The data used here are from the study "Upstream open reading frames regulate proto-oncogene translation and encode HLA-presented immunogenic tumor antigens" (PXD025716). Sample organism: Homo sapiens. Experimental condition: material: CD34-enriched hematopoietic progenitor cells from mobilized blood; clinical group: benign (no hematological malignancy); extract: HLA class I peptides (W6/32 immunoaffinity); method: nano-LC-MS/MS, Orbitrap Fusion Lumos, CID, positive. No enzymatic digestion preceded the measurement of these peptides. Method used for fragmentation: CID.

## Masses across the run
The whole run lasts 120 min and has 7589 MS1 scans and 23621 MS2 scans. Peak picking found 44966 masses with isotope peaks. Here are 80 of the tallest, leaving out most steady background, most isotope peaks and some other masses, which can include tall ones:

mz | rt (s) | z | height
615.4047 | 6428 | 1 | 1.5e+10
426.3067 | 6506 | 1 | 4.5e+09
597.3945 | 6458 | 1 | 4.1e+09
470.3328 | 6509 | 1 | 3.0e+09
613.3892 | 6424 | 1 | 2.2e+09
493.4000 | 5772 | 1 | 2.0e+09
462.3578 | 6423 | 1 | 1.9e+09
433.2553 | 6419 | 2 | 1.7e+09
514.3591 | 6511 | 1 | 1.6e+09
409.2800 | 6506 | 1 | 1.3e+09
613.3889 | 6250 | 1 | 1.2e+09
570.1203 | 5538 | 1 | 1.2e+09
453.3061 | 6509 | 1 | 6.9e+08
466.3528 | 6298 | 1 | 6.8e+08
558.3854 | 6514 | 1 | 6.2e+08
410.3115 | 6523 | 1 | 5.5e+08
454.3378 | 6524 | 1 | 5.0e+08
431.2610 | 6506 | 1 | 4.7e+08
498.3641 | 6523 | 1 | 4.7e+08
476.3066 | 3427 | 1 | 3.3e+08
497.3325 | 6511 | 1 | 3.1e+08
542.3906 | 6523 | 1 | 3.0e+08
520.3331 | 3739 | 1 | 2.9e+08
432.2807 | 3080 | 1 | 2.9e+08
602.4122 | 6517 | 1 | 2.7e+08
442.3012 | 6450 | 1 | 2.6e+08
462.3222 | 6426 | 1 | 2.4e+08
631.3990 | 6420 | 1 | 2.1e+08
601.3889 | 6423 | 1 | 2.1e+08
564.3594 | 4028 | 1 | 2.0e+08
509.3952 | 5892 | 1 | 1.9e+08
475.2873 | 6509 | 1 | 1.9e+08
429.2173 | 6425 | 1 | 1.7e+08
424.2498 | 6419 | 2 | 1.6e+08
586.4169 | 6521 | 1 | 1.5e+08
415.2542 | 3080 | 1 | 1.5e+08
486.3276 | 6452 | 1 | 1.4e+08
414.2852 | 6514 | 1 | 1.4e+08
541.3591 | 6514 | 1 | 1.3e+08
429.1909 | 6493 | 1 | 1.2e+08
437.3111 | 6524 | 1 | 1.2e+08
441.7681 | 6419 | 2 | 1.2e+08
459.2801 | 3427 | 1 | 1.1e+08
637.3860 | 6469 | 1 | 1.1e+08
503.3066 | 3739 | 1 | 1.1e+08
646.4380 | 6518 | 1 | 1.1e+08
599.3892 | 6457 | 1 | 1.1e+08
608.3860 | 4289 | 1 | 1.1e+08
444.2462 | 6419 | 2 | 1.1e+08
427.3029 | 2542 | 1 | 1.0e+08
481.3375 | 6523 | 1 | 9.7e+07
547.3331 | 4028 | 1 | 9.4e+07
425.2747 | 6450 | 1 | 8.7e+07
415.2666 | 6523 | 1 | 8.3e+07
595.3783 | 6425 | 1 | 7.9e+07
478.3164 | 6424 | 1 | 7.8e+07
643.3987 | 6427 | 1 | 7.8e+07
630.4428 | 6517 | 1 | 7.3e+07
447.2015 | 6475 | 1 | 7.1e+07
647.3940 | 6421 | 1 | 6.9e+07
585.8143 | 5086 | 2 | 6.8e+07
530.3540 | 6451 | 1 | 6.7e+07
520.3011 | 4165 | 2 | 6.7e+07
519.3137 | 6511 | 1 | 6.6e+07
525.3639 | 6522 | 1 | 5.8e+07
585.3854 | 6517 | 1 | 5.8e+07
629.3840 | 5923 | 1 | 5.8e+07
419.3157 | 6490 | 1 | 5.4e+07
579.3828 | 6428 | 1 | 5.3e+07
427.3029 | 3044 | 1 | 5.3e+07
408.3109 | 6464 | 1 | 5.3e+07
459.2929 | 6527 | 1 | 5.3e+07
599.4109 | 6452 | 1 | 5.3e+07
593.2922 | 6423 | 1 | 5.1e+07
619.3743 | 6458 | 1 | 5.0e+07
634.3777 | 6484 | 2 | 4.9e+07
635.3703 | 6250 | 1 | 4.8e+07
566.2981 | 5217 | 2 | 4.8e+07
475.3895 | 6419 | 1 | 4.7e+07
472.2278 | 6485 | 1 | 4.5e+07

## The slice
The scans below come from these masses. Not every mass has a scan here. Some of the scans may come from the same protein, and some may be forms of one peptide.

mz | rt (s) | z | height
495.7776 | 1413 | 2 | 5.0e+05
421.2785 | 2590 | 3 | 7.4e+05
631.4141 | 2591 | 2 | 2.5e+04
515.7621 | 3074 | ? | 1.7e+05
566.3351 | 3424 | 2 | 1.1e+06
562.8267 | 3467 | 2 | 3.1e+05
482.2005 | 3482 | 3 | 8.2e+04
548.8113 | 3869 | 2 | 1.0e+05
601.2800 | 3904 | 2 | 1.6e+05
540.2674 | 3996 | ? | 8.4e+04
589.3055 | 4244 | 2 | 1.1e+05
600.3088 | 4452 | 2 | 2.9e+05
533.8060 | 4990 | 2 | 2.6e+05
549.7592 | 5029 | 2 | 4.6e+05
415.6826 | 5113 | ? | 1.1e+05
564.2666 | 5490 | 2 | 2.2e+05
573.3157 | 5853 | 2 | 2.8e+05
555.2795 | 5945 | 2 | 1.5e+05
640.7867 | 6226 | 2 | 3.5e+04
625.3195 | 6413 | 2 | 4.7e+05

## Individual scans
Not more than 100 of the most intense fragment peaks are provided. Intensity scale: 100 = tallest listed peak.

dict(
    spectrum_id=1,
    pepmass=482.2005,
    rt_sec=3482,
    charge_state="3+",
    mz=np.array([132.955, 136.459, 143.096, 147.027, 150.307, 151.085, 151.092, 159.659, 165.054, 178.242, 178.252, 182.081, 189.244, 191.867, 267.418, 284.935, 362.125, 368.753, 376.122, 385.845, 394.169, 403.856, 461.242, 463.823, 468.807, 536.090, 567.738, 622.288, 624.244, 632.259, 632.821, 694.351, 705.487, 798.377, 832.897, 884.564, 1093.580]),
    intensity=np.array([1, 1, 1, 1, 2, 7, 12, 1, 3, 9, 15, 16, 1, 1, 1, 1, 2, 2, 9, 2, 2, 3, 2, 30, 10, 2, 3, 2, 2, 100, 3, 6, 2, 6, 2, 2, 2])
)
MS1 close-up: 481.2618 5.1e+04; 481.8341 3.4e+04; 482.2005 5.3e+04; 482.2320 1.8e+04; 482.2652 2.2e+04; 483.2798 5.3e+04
Best hit: none found

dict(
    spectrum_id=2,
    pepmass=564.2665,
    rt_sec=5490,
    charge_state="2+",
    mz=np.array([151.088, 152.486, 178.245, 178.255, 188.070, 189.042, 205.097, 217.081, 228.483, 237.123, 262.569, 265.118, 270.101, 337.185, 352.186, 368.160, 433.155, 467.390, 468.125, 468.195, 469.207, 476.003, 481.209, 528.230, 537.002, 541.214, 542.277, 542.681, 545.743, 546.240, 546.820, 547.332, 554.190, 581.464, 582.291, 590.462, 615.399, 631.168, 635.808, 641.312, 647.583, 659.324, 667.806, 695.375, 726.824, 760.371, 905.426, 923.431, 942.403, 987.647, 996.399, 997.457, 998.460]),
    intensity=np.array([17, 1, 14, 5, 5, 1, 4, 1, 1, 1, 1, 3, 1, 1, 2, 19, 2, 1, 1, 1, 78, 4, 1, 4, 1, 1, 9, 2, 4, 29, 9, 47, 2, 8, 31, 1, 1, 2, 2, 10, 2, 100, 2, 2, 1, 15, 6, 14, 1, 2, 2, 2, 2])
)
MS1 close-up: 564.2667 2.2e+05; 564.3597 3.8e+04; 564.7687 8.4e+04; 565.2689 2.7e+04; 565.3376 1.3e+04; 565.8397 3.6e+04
Best hit: SEDTLLTYW (prob. 0.99)
Peak identities:
| m/z | ion |
|---|---|
| 205.10 | y1 |
| 217.08 | b2 |
| 237.12 | internal-TY-CO |
| 265.12 | internal-TY |
| 368.16 | y2 |
| 433.16 | b4 |
| 469.21 | y3 |
| 528.23 | b5-H2O |
| 546.24 | b5 |
| 582.29 | y4 |
| 641.31 | b6-H2O |
| 659.32 | b6 |
| 695.38 | y5 |
| 760.37 | b7 |
| 905.43 | b8-H2O |
| 923.43 | b8 |

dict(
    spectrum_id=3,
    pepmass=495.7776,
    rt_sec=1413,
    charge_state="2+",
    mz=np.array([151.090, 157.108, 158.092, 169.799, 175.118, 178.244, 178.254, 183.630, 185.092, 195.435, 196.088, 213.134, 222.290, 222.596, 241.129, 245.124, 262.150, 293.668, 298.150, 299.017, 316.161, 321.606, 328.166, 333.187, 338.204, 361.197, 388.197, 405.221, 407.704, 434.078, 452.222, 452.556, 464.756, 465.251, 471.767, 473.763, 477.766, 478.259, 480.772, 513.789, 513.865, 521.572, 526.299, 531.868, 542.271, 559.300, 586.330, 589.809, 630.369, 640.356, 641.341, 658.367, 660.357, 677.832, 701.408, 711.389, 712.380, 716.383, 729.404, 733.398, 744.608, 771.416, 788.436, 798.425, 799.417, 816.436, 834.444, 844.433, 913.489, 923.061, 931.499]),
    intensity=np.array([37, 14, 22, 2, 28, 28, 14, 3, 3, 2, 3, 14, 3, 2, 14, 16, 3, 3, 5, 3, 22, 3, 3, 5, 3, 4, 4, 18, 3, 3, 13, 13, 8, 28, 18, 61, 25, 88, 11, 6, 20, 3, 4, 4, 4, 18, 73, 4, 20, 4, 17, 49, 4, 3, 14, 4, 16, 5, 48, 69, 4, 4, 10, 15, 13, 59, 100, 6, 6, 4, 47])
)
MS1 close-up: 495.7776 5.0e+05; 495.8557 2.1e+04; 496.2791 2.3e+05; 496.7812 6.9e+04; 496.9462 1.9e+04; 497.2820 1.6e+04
Best hit: RTFPGVASR (prob. 0.99)
Peak identities:
| m/z | ion |
|---|---|
| 157.11 | y1-H2O |
| 158.09 | y1-NH3 |
| 175.12 | y1 |
| 241.13 | b2-NH3 |
| 245.12 | y2-NH3 |
| 262.15 | y2 |
| 293.67 | y6^2+ |
| 316.16 | y3-NH3 |
| 333.19 | y3 |
| 388.20 | b3-NH3 |
| 405.22 | b3 |
| 542.27 | b5-NH3 |
| 559.30 | b5 |
| 586.33 | y6 |
| 630.37 | a6 |
| 640.36 | b6-H2O |
| 641.34 | b6-NH3 |
| 658.37 | b6 |
| 701.41 | a7 |
| 711.39 | b7-H2O |
| 712.38 | b7-NH3 |
| 729.40 | b7 |
| 733.40 | y7 |
| 788.44 | a8 |
| 798.43 | b8-H2O |
| 799.42 | b8-NH3 |
| 816.44 | b8 |
| 834.44 | y8 |

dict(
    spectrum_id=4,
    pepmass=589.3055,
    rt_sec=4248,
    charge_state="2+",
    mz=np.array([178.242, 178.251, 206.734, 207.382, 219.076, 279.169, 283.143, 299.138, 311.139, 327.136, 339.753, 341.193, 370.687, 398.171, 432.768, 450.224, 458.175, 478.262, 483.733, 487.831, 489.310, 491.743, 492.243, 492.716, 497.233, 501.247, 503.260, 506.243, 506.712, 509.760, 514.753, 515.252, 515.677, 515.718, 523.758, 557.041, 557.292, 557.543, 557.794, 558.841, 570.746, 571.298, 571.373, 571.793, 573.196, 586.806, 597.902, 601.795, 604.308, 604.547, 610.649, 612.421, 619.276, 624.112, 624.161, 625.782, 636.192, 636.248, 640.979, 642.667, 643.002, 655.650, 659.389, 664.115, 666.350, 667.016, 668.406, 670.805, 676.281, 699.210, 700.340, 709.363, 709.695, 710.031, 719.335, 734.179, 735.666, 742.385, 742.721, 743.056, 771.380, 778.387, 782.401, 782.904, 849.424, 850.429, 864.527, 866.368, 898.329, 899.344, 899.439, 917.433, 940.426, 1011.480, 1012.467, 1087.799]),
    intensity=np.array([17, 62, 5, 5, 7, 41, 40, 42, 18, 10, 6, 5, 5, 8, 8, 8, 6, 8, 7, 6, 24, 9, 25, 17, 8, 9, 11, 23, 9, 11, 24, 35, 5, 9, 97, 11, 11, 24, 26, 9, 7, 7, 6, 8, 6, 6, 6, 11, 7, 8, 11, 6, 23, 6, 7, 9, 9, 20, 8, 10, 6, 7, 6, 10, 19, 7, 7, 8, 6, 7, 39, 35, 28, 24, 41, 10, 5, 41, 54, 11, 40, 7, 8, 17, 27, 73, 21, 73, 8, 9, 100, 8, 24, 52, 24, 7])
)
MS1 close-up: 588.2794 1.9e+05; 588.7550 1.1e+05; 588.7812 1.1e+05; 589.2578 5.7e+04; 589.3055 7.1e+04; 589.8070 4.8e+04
Best hit: SPREMVAQFL (prob. 0.95)
Peak identities:
| m/z | ion |
|---|---|
| 279.17 | y2 |
| 341.19 | b3 |
| 450.22 | b8^2+ |
| 478.26 | y4 |
| 514.75 | b9-H2O^2+ |
| 523.76 | b9^2+ |
| 700.34 | b6 |
| 771.38 | b7 |
| 899.44 | b8 |
Apparently also in the isolation window: FYM[Oxidation]DTSHLF/2 at m/z 588.76, with b2 311.14, b3 458.18, y4 503.26, b4 573.20, y5 604.31, y6 719.34, y7 866.37

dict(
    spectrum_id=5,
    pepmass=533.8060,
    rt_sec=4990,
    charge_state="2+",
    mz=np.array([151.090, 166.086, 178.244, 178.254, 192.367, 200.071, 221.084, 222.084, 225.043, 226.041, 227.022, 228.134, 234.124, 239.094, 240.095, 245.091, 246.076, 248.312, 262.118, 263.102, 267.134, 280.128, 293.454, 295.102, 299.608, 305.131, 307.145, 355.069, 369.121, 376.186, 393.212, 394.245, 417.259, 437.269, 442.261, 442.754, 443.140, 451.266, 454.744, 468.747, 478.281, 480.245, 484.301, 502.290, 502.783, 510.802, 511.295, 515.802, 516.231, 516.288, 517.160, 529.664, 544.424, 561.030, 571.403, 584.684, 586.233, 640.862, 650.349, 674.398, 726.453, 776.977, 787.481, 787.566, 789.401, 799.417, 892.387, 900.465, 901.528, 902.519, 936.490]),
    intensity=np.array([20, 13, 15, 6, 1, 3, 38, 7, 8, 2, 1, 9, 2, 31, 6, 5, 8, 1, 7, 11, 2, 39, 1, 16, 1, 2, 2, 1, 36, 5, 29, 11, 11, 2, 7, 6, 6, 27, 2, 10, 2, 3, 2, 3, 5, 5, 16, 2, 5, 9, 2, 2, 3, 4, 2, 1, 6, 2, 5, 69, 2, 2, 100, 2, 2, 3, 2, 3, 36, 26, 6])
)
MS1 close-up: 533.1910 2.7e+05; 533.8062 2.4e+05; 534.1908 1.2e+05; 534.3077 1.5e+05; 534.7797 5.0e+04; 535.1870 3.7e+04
Best hit: RFLSGIINF (prob. 0.98)
Peak identities:
| m/z | ion |
|---|---|
| 166.09 | y1 |
| 228.13 | internal-IN |
| 262.12 | y2-H2O |
| 263.10 | y2-NH3 |
| 280.13 | y2 |
| 376.19 | y3-NH3 |
| 393.21 | y3 |
| 394.25 | b7^2+ |
| 417.26 | b3 |
| 442.26 | b8-H2O^2+ |
| 442.75 | b8-NH3^2+ |
| 451.27 | b8^2+ |
| 650.35 | y6 |
| 674.40 | b6 |
| 787.48 | b7 |
| 901.53 | b8 |

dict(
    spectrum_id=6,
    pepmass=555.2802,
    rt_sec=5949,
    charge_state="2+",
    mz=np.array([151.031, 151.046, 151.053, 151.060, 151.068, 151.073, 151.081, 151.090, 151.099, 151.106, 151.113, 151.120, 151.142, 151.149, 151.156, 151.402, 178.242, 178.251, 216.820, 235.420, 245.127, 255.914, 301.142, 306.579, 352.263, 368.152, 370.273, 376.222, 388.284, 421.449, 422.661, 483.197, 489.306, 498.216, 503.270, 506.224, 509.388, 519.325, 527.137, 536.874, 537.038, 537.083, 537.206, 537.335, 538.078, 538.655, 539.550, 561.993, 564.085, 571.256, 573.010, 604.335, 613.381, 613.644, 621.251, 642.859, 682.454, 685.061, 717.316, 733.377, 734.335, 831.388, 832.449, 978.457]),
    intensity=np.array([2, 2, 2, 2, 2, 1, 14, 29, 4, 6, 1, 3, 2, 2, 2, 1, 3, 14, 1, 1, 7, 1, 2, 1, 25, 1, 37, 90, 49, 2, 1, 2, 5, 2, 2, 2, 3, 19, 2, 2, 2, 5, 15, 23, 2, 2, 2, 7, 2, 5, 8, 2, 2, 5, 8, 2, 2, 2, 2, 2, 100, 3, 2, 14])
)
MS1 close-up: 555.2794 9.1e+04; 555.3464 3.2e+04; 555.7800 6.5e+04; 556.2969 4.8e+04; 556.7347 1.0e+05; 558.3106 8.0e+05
Best hit: NYVEDIPFL (prob. 0.99)
Peak identities:
| m/z | ion |
|---|---|
| 245.13 | internal-PF |
| 376.22 | y3 |
| 489.31 | y4 |
| 506.22 | b4 |
| 604.34 | y5 |
| 621.25 | b5 |
| 733.38 | y6 |
| 734.34 | b6 |
| 831.39 | b7 |
| 832.45 | y7 |
| 978.46 | b8 |

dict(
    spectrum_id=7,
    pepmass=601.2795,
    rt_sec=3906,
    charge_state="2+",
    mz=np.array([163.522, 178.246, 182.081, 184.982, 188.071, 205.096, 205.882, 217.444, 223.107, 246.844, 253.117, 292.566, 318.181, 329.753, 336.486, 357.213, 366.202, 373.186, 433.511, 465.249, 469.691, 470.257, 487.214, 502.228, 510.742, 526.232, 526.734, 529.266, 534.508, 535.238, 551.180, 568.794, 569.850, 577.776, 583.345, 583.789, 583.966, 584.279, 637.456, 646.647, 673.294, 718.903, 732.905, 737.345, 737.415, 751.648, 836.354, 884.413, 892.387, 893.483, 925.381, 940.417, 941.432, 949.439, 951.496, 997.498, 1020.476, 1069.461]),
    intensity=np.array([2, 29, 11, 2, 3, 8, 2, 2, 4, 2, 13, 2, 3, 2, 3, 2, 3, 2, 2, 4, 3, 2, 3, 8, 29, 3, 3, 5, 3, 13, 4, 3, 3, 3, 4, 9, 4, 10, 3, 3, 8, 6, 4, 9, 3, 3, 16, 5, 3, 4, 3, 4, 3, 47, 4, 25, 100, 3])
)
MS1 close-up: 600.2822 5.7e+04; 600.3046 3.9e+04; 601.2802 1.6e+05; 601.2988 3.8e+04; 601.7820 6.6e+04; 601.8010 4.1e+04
Best hit: KENDWYLAY (prob. 0.99)
Peak identities:
| m/z | ion |
|---|---|
| 182.08 | y1 |
| 253.12 | y2 |
| 366.20 | y3 |
| 487.21 | b4 |
| 502.23 | b8-NH3^2+ |
| 510.74 | b8^2+ |
| 529.27 | y4 |
| 673.29 | b5 |
| 836.35 | b6 |
| 949.44 | b7 |
| 1020.48 | b8 |

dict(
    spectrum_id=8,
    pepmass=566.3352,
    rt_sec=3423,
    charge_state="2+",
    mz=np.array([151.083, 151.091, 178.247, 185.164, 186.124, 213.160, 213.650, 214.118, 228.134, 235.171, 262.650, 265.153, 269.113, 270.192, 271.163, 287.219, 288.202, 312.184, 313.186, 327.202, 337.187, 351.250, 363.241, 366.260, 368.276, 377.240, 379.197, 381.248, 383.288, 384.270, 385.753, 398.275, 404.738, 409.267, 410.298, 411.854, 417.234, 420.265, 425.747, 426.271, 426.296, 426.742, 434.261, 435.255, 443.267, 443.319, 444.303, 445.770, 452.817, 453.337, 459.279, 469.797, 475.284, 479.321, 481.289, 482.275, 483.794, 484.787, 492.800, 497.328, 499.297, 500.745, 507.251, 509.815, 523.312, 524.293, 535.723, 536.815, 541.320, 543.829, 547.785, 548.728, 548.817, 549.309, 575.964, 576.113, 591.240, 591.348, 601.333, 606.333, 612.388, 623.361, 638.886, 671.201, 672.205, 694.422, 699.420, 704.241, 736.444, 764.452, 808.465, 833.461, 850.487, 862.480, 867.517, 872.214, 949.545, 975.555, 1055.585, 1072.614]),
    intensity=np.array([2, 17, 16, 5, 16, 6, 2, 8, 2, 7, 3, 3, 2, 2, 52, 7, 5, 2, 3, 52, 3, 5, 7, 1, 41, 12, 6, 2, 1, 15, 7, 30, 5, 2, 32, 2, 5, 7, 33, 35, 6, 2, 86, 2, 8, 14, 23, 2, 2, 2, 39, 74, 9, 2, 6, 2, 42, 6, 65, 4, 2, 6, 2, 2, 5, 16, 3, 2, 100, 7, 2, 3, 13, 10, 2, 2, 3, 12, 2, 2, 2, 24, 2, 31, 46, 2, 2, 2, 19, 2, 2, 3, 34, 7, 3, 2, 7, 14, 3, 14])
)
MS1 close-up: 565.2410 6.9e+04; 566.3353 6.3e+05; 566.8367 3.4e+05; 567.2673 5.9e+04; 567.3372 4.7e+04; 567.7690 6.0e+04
Best hit: RIRDVINVF (prob. 0.99)
Peak identities:
| m/z | ion |
|---|---|
| 262.65 | b4-NH3^2+ |
| 265.15 | y2 |
| 270.19 | b2 |
| 271.16 | b4^2+ |
| 312.18 | b5-NH3^2+ |
| 327.20 | internal-VIN |
| 377.24 | b6^2+ |
| 379.20 | y3 |
| 409.27 | b3-NH3 |
| 425.75 | b7-NH3^2+ |
| 426.27 | internal-VINV |
| 426.30 | b3 |
| 434.26 | b7^2+ |
| 475.28 | b8-NH3^2+ |
| 483.79 | b8^2+ |
| 523.31 | b4-H2O |
| 524.29 | b4-NH3 |
| 541.32 | b4 |
| 591.35 | y5 |
| 623.36 | b5-NH3 |
| 736.44 | b6-NH3 |
| 850.49 | b7-NH3 |
| 862.48 | y7 |
| 867.52 | b7 |
| 949.55 | b8-NH3 |
| 975.56 | y8 |

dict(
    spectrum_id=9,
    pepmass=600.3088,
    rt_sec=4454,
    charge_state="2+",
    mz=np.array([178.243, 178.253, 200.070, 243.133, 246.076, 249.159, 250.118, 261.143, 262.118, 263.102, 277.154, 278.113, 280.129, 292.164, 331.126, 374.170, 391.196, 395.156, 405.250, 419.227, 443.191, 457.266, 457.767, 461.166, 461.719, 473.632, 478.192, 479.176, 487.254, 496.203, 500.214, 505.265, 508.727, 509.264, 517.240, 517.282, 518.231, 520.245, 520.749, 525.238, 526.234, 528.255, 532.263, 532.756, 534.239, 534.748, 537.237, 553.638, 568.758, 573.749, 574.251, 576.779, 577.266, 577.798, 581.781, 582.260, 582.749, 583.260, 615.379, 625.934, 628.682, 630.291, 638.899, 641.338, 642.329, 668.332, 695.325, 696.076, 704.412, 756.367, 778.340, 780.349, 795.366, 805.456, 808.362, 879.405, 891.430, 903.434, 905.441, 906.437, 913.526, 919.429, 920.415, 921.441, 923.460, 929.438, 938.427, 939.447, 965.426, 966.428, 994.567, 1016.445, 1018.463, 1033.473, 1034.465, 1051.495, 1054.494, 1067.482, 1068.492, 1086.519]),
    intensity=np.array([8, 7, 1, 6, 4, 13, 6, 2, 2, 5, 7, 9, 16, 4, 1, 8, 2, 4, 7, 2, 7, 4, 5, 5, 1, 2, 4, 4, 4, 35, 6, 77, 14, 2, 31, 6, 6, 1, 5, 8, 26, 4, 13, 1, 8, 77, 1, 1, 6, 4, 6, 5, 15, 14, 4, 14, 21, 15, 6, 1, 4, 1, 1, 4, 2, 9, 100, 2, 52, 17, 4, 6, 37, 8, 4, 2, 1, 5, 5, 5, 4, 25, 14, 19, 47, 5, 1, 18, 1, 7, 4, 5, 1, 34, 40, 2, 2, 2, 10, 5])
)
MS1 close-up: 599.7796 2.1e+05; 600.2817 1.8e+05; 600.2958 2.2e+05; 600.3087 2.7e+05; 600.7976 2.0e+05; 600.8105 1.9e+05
Best hit: IYKWITDNF (prob. 0.99)
Peak identities:
| m/z | ion |
|---|---|
| 249.16 | a2 |
| 262.12 | y2-H2O |
| 263.10 | y2-NH3 |
| 277.15 | b2 |
| 280.13 | y2 |
| 331.13 | internal-TDN |
| 395.16 | y3 |
| 405.25 | b3 |
| 478.19 | y4-H2O |
| 479.18 | y4-NH3 |
| 496.20 | y4 |
| 704.41 | b5 |
| 778.34 | y6-NH3 |
| 795.37 | y6 |
| 805.46 | b6 |
| 905.44 | y7-H2O |
| 906.44 | y7-NH3 |
| 923.46 | y7 |
| 1086.52 | y8 |
Apparently also in the isolation window: NYLHLDYNF/2 at m/z 599.78, with b2 278.11, b3 391.20, y3 443.19, b4 528.26, b5 641.34, b6 756.37, y6 808.36, b7 919.43, y7 921.44, b8 1033.47

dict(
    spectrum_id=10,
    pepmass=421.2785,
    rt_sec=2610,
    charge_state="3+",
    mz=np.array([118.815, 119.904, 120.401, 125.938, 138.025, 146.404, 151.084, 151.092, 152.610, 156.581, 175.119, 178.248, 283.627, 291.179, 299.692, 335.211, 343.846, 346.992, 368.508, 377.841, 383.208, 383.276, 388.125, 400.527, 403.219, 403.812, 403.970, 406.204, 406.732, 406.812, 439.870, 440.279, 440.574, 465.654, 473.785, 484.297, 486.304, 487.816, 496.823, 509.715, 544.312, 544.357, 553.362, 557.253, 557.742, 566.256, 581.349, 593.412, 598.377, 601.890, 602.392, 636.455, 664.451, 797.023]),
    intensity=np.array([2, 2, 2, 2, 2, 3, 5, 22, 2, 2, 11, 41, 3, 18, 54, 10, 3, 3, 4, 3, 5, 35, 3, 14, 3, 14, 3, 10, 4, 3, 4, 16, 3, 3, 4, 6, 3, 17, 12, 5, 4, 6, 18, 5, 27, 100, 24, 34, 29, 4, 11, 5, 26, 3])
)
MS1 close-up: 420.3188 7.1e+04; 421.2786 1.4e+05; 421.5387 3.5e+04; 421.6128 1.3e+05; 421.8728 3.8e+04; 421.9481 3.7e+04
Best hit: RLLPLAPGRLR (prob. 0.99)
Peak identities:
| m/z | ion |
|---|---|
| 175.12 | y1 |
| 291.18 | y5-NH3^2+ |
| 299.69 | y5^2+ |
| 335.21 | y6^2+ |
| 383.28 | b3 |
| 440.28 | y8^2+ |
| 484.30 | y4-NH3 |
| 487.82 | b9^2+ |
| 496.82 | y9^2+ |
| 544.36 | b10^2+ |
| 553.36 | y10^2+ |
| 581.35 | y5-NH3 |
| 593.41 | b5 |
| 598.38 | y5 |
| 636.46 | a6 |
| 664.45 | b6 |

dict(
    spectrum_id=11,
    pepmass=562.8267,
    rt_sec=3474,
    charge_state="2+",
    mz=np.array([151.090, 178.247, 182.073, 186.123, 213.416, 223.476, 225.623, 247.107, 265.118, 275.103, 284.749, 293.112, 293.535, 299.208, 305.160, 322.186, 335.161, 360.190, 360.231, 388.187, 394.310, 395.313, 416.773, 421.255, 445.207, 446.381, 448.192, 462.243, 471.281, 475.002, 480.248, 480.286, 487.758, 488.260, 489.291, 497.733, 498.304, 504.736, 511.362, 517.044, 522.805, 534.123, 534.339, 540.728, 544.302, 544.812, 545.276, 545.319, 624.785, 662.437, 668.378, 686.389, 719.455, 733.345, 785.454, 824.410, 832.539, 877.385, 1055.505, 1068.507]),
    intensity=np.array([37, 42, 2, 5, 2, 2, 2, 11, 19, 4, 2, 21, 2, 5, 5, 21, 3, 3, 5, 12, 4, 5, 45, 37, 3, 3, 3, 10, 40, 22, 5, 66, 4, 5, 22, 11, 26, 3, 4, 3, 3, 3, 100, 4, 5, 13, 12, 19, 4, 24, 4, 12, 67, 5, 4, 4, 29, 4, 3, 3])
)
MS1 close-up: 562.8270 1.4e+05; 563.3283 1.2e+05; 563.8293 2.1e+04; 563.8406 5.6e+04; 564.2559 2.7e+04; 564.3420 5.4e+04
Best hit: EYLGKLVRF (prob. 0.99)
Peak identities:
| m/z | ion |
|---|---|
| 186.12 | internal-GK |
| 265.12 | a2 |
| 275.10 | b2-H2O |
| 293.11 | b2 |
| 299.21 | internal-LGK |
| 305.16 | y2-NH3 |
| 322.19 | y2 |
| 360.23 | y6^2+ |
| 388.19 | b3-H2O |
| 416.77 | y7^2+ |
| 421.26 | y3 |
| 445.21 | b4-H2O |
| 471.28 | b8-H2O^2+ |
| 480.29 | b8^2+ |
| 498.30 | y8^2+ |
| 534.34 | y4 |
| 662.44 | y5 |
| 686.39 | b6-H2O |
| 719.46 | y6 |
| 785.45 | b7-H2O |
| 832.54 | y7 |

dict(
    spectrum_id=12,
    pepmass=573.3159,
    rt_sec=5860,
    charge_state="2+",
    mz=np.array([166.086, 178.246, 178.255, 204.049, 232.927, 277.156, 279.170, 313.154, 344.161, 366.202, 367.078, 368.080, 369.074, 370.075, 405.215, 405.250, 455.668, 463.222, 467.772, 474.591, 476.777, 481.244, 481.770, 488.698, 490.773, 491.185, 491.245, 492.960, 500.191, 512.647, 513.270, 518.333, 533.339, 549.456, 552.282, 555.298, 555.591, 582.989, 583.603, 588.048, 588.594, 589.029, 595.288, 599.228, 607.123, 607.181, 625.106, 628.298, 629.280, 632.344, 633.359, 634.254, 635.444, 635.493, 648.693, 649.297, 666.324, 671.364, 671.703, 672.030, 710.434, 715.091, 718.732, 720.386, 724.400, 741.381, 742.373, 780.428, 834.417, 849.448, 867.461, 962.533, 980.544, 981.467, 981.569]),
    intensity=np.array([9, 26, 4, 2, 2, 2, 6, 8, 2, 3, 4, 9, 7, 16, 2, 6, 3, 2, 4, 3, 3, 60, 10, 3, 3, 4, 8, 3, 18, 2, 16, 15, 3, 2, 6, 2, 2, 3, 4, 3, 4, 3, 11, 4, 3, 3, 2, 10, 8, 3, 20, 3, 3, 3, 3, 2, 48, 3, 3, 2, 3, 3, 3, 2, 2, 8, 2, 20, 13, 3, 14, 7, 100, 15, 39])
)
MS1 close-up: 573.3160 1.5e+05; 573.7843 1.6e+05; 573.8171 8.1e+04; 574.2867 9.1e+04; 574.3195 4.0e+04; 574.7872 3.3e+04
Best hit: KYILDFSLF (prob. 0.99)
Peak identities:
| m/z | ion |
|---|---|
| 166.09 | y1 |
| 279.17 | y2 |
| 366.20 | y3 |
| 405.25 | b3 |
| 481.77 | b8-H2O^2+ |
| 490.77 | b8^2+ |
| 513.27 | y4 |
| 518.33 | b4 |
| 628.30 | y5 |
| 633.36 | b5 |
| 741.38 | y6 |
| 780.43 | b6 |
| 849.45 | b7-H2O |
| 867.46 | b7 |
| 962.53 | b8-H2O |
| 980.54 | b8 |
Apparently also in the isolation window: LYQFNPAFF/2 at m/z 573.78, with b2 277.16, y2 313.15, b3 405.22, y4 481.24, b4 552.28, y5 595.29, b5 666.32, b7 834.42

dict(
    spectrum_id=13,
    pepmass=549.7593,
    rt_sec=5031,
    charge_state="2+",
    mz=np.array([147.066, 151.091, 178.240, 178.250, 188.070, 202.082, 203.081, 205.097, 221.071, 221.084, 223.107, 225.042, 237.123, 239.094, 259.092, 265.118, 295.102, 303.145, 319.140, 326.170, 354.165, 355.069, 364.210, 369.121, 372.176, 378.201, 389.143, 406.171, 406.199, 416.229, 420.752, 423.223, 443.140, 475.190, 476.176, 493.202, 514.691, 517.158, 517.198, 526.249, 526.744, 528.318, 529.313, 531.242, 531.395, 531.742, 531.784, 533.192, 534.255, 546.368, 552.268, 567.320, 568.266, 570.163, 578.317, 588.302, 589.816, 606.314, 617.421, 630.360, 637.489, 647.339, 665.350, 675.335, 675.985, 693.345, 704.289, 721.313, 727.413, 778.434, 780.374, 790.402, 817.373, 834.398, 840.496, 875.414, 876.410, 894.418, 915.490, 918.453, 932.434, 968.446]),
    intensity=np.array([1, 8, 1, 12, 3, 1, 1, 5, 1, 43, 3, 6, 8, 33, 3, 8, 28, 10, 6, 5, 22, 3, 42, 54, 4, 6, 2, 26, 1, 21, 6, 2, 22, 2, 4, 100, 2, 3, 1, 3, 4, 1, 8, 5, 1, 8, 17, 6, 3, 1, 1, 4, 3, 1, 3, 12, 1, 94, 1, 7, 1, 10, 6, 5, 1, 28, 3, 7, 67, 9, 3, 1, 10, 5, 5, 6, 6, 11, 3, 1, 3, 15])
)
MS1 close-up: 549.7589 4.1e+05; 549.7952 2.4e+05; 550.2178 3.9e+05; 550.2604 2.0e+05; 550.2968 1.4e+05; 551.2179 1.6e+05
Best hit: TYLDLSSNW (prob. 0.99)
Peak identities:
| m/z | ion |
|---|---|
| 205.10 | y1 |
| 237.12 | a2 |
| 265.12 | b2 |
| 319.14 | y2 |
| 378.20 | b3 |
| 389.14 | y3-NH3 |
| 406.17 | y3 |
| 475.19 | y4-H2O |
| 476.18 | y4-NH3 |
| 493.20 | y4 |
| 578.32 | a5 |
| 588.30 | b5-H2O |
| 606.31 | b5 |
| 665.35 | a6 |
| 675.34 | b6-H2O |
| 693.35 | b6 |
| 704.29 | y6-NH3 |
| 721.31 | y6 |
| 780.37 | b7 |
| 817.37 | y7-NH3 |
| 834.40 | y7 |
| 876.41 | b8-H2O |
| 894.42 | b8 |
Apparently also in the isolation window: EELPTLLHF/2 at m/z 549.80, with b2 259.09, y2 303.15, b3 372.18, y3 416.23, y4 529.31, y5 630.36, y6 727.41, y7 840.50

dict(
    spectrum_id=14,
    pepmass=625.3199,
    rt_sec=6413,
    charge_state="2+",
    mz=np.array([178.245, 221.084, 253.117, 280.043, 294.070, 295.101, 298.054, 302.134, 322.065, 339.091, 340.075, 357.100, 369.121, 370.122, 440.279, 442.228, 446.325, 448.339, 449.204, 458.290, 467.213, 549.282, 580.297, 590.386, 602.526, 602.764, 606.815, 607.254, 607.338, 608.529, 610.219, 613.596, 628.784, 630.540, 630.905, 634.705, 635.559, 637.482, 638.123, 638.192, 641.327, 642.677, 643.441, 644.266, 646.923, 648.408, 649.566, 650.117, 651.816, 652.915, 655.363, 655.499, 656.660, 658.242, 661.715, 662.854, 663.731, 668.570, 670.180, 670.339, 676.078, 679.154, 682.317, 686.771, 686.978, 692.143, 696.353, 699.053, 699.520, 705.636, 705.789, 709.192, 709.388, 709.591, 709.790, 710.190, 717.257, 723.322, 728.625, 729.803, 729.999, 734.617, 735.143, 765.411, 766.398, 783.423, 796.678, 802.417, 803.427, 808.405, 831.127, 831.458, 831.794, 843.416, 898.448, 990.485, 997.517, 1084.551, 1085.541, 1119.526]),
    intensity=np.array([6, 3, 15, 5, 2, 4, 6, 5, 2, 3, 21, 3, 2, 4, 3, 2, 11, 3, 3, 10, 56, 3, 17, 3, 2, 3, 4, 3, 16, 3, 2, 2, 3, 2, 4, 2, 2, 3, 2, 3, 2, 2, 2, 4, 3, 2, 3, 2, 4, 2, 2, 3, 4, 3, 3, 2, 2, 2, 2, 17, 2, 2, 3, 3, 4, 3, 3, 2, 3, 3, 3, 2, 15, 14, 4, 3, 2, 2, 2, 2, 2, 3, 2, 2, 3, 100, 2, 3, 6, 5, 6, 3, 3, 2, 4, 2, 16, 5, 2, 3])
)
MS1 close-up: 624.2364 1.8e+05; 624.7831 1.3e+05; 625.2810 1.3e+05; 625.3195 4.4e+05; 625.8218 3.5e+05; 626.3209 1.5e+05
Best hit: AELQDLLDVSF (prob. 0.99)
Peak identities:
| m/z | ion |
|---|---|
| 253.12 | y2 |
| 302.13 | internal-DVS |
| 442.23 | b4 |
| 449.20 | y4-H2O |
| 467.21 | y4 |
| 580.30 | y5 |
| 670.34 | b6 |
| 765.41 | b7-H2O |
| 766.40 | b7-NH3 |
| 783.42 | b7 |
| 808.41 | y7 |
| 898.45 | b8 |
| 997.52 | b9 |
| 1084.55 | b10 |

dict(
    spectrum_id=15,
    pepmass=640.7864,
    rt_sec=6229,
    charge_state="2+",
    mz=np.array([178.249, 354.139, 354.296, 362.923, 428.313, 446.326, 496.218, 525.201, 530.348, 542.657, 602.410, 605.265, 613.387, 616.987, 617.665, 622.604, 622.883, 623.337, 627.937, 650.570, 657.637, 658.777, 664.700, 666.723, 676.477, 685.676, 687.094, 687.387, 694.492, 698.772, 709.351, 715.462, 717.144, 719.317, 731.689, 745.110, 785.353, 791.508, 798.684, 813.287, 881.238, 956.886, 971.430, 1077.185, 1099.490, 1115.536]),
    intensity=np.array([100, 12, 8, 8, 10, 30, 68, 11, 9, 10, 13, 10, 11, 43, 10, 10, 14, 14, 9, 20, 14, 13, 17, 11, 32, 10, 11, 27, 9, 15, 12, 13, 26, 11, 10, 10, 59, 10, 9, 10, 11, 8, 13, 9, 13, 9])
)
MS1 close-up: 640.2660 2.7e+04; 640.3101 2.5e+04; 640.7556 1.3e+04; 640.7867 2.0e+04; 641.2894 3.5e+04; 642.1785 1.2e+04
Best hit: TYMEFLWQY (prob. 0.98)
Peak identities:
| m/z | ion |
|---|---|
| 496.22 | y3 |
| 525.20 | b4 |
| 785.35 | b6 |
| 971.43 | b7 |
| 1099.49 | b8 |

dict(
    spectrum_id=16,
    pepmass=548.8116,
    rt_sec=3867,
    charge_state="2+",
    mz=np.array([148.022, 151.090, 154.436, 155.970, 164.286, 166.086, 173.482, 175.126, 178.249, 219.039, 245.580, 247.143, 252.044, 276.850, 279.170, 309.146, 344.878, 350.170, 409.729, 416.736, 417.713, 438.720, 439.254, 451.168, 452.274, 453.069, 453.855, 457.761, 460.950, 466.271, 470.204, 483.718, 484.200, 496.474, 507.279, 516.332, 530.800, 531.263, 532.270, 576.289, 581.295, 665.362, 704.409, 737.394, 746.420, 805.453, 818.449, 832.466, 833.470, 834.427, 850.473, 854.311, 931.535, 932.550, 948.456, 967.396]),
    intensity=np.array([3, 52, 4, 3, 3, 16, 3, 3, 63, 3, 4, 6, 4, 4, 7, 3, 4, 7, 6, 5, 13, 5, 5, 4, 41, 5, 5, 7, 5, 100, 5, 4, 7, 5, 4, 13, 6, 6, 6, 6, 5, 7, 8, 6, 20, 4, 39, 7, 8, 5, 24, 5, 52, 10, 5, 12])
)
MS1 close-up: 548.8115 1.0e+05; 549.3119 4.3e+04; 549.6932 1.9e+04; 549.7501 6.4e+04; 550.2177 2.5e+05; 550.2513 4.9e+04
Best hit: VFIRSTNIF (prob. 0.99)
Peak identities:
| m/z | ion |
|---|---|
| 166.09 | y1 |
| 247.14 | b2 |
| 279.17 | y2 |
| 409.73 | b7^2+ |
| 416.74 | y7-H2O^2+ |
| 457.76 | b8-NH3^2+ |
| 466.27 | b8^2+ |
| 516.33 | b4 |
| 581.30 | y5 |
| 704.41 | b6 |
| 737.39 | y6 |
| 818.45 | b7 |
| 832.47 | y7-H2O |
| 850.47 | y7 |
| 931.54 | b8 |

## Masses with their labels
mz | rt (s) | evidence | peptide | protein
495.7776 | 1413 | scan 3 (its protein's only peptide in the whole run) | RTFPGVASR | CDCA7 (rests on one peptide)
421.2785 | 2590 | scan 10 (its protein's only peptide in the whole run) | RLLPLAPGRLR | GNS (rests on one peptide)
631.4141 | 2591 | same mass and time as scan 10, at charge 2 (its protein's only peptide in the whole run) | RLLPLAPGRLR | GNS (rests on one peptide)
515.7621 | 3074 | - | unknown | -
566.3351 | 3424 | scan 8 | RIRDVINVF | CCNL2 (or a close relative)
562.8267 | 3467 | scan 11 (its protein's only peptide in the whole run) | EYLGKLVRF | RSAD2 (rests on one peptide)
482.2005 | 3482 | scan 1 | unknown | -
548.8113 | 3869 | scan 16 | VFIRSTNIF | ACP6
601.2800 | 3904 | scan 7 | KENDWYLAY | MSH2
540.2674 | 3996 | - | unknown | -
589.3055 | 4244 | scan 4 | SPREMVAQFL | NRROS
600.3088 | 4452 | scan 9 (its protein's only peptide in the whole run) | IYKWITDNF | FOXJ1 (rests on one peptide)
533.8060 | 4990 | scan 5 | RFLSGIINF | NUF2
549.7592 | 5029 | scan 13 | TYLDLSSNW | NRROS
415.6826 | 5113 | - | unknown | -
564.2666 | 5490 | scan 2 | SEDTLLTYW | DOCK11
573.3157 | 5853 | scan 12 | KYILDFSLF | CHST14
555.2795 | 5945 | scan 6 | NYVEDIPFL | ACP6
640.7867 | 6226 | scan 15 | TYMEFLWQY | NUF2
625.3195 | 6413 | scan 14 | AELQDLLDVSF | KDM5B

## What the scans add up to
- Scans 4 and 13: 2 peptides of Transforming growth factor beta activator LRRC33 (NRROS, Q86YC3). These scans cover residues 295-304 and 488-496 of its 692 residues.
- Scans 5 and 15: 2 peptides of Kinetochore protein Nuf2 (NUF2, Q9BZD4). These scans cover residues 119-127 and 137-145 of its 464 residues.
- Scans 6 and 16: 2 peptides of Lysophosphatidic acid phosphatase type 6 (ACP6, Q9NPH0). These scans cover residues 142-150 and 159-167 of its 428 residues.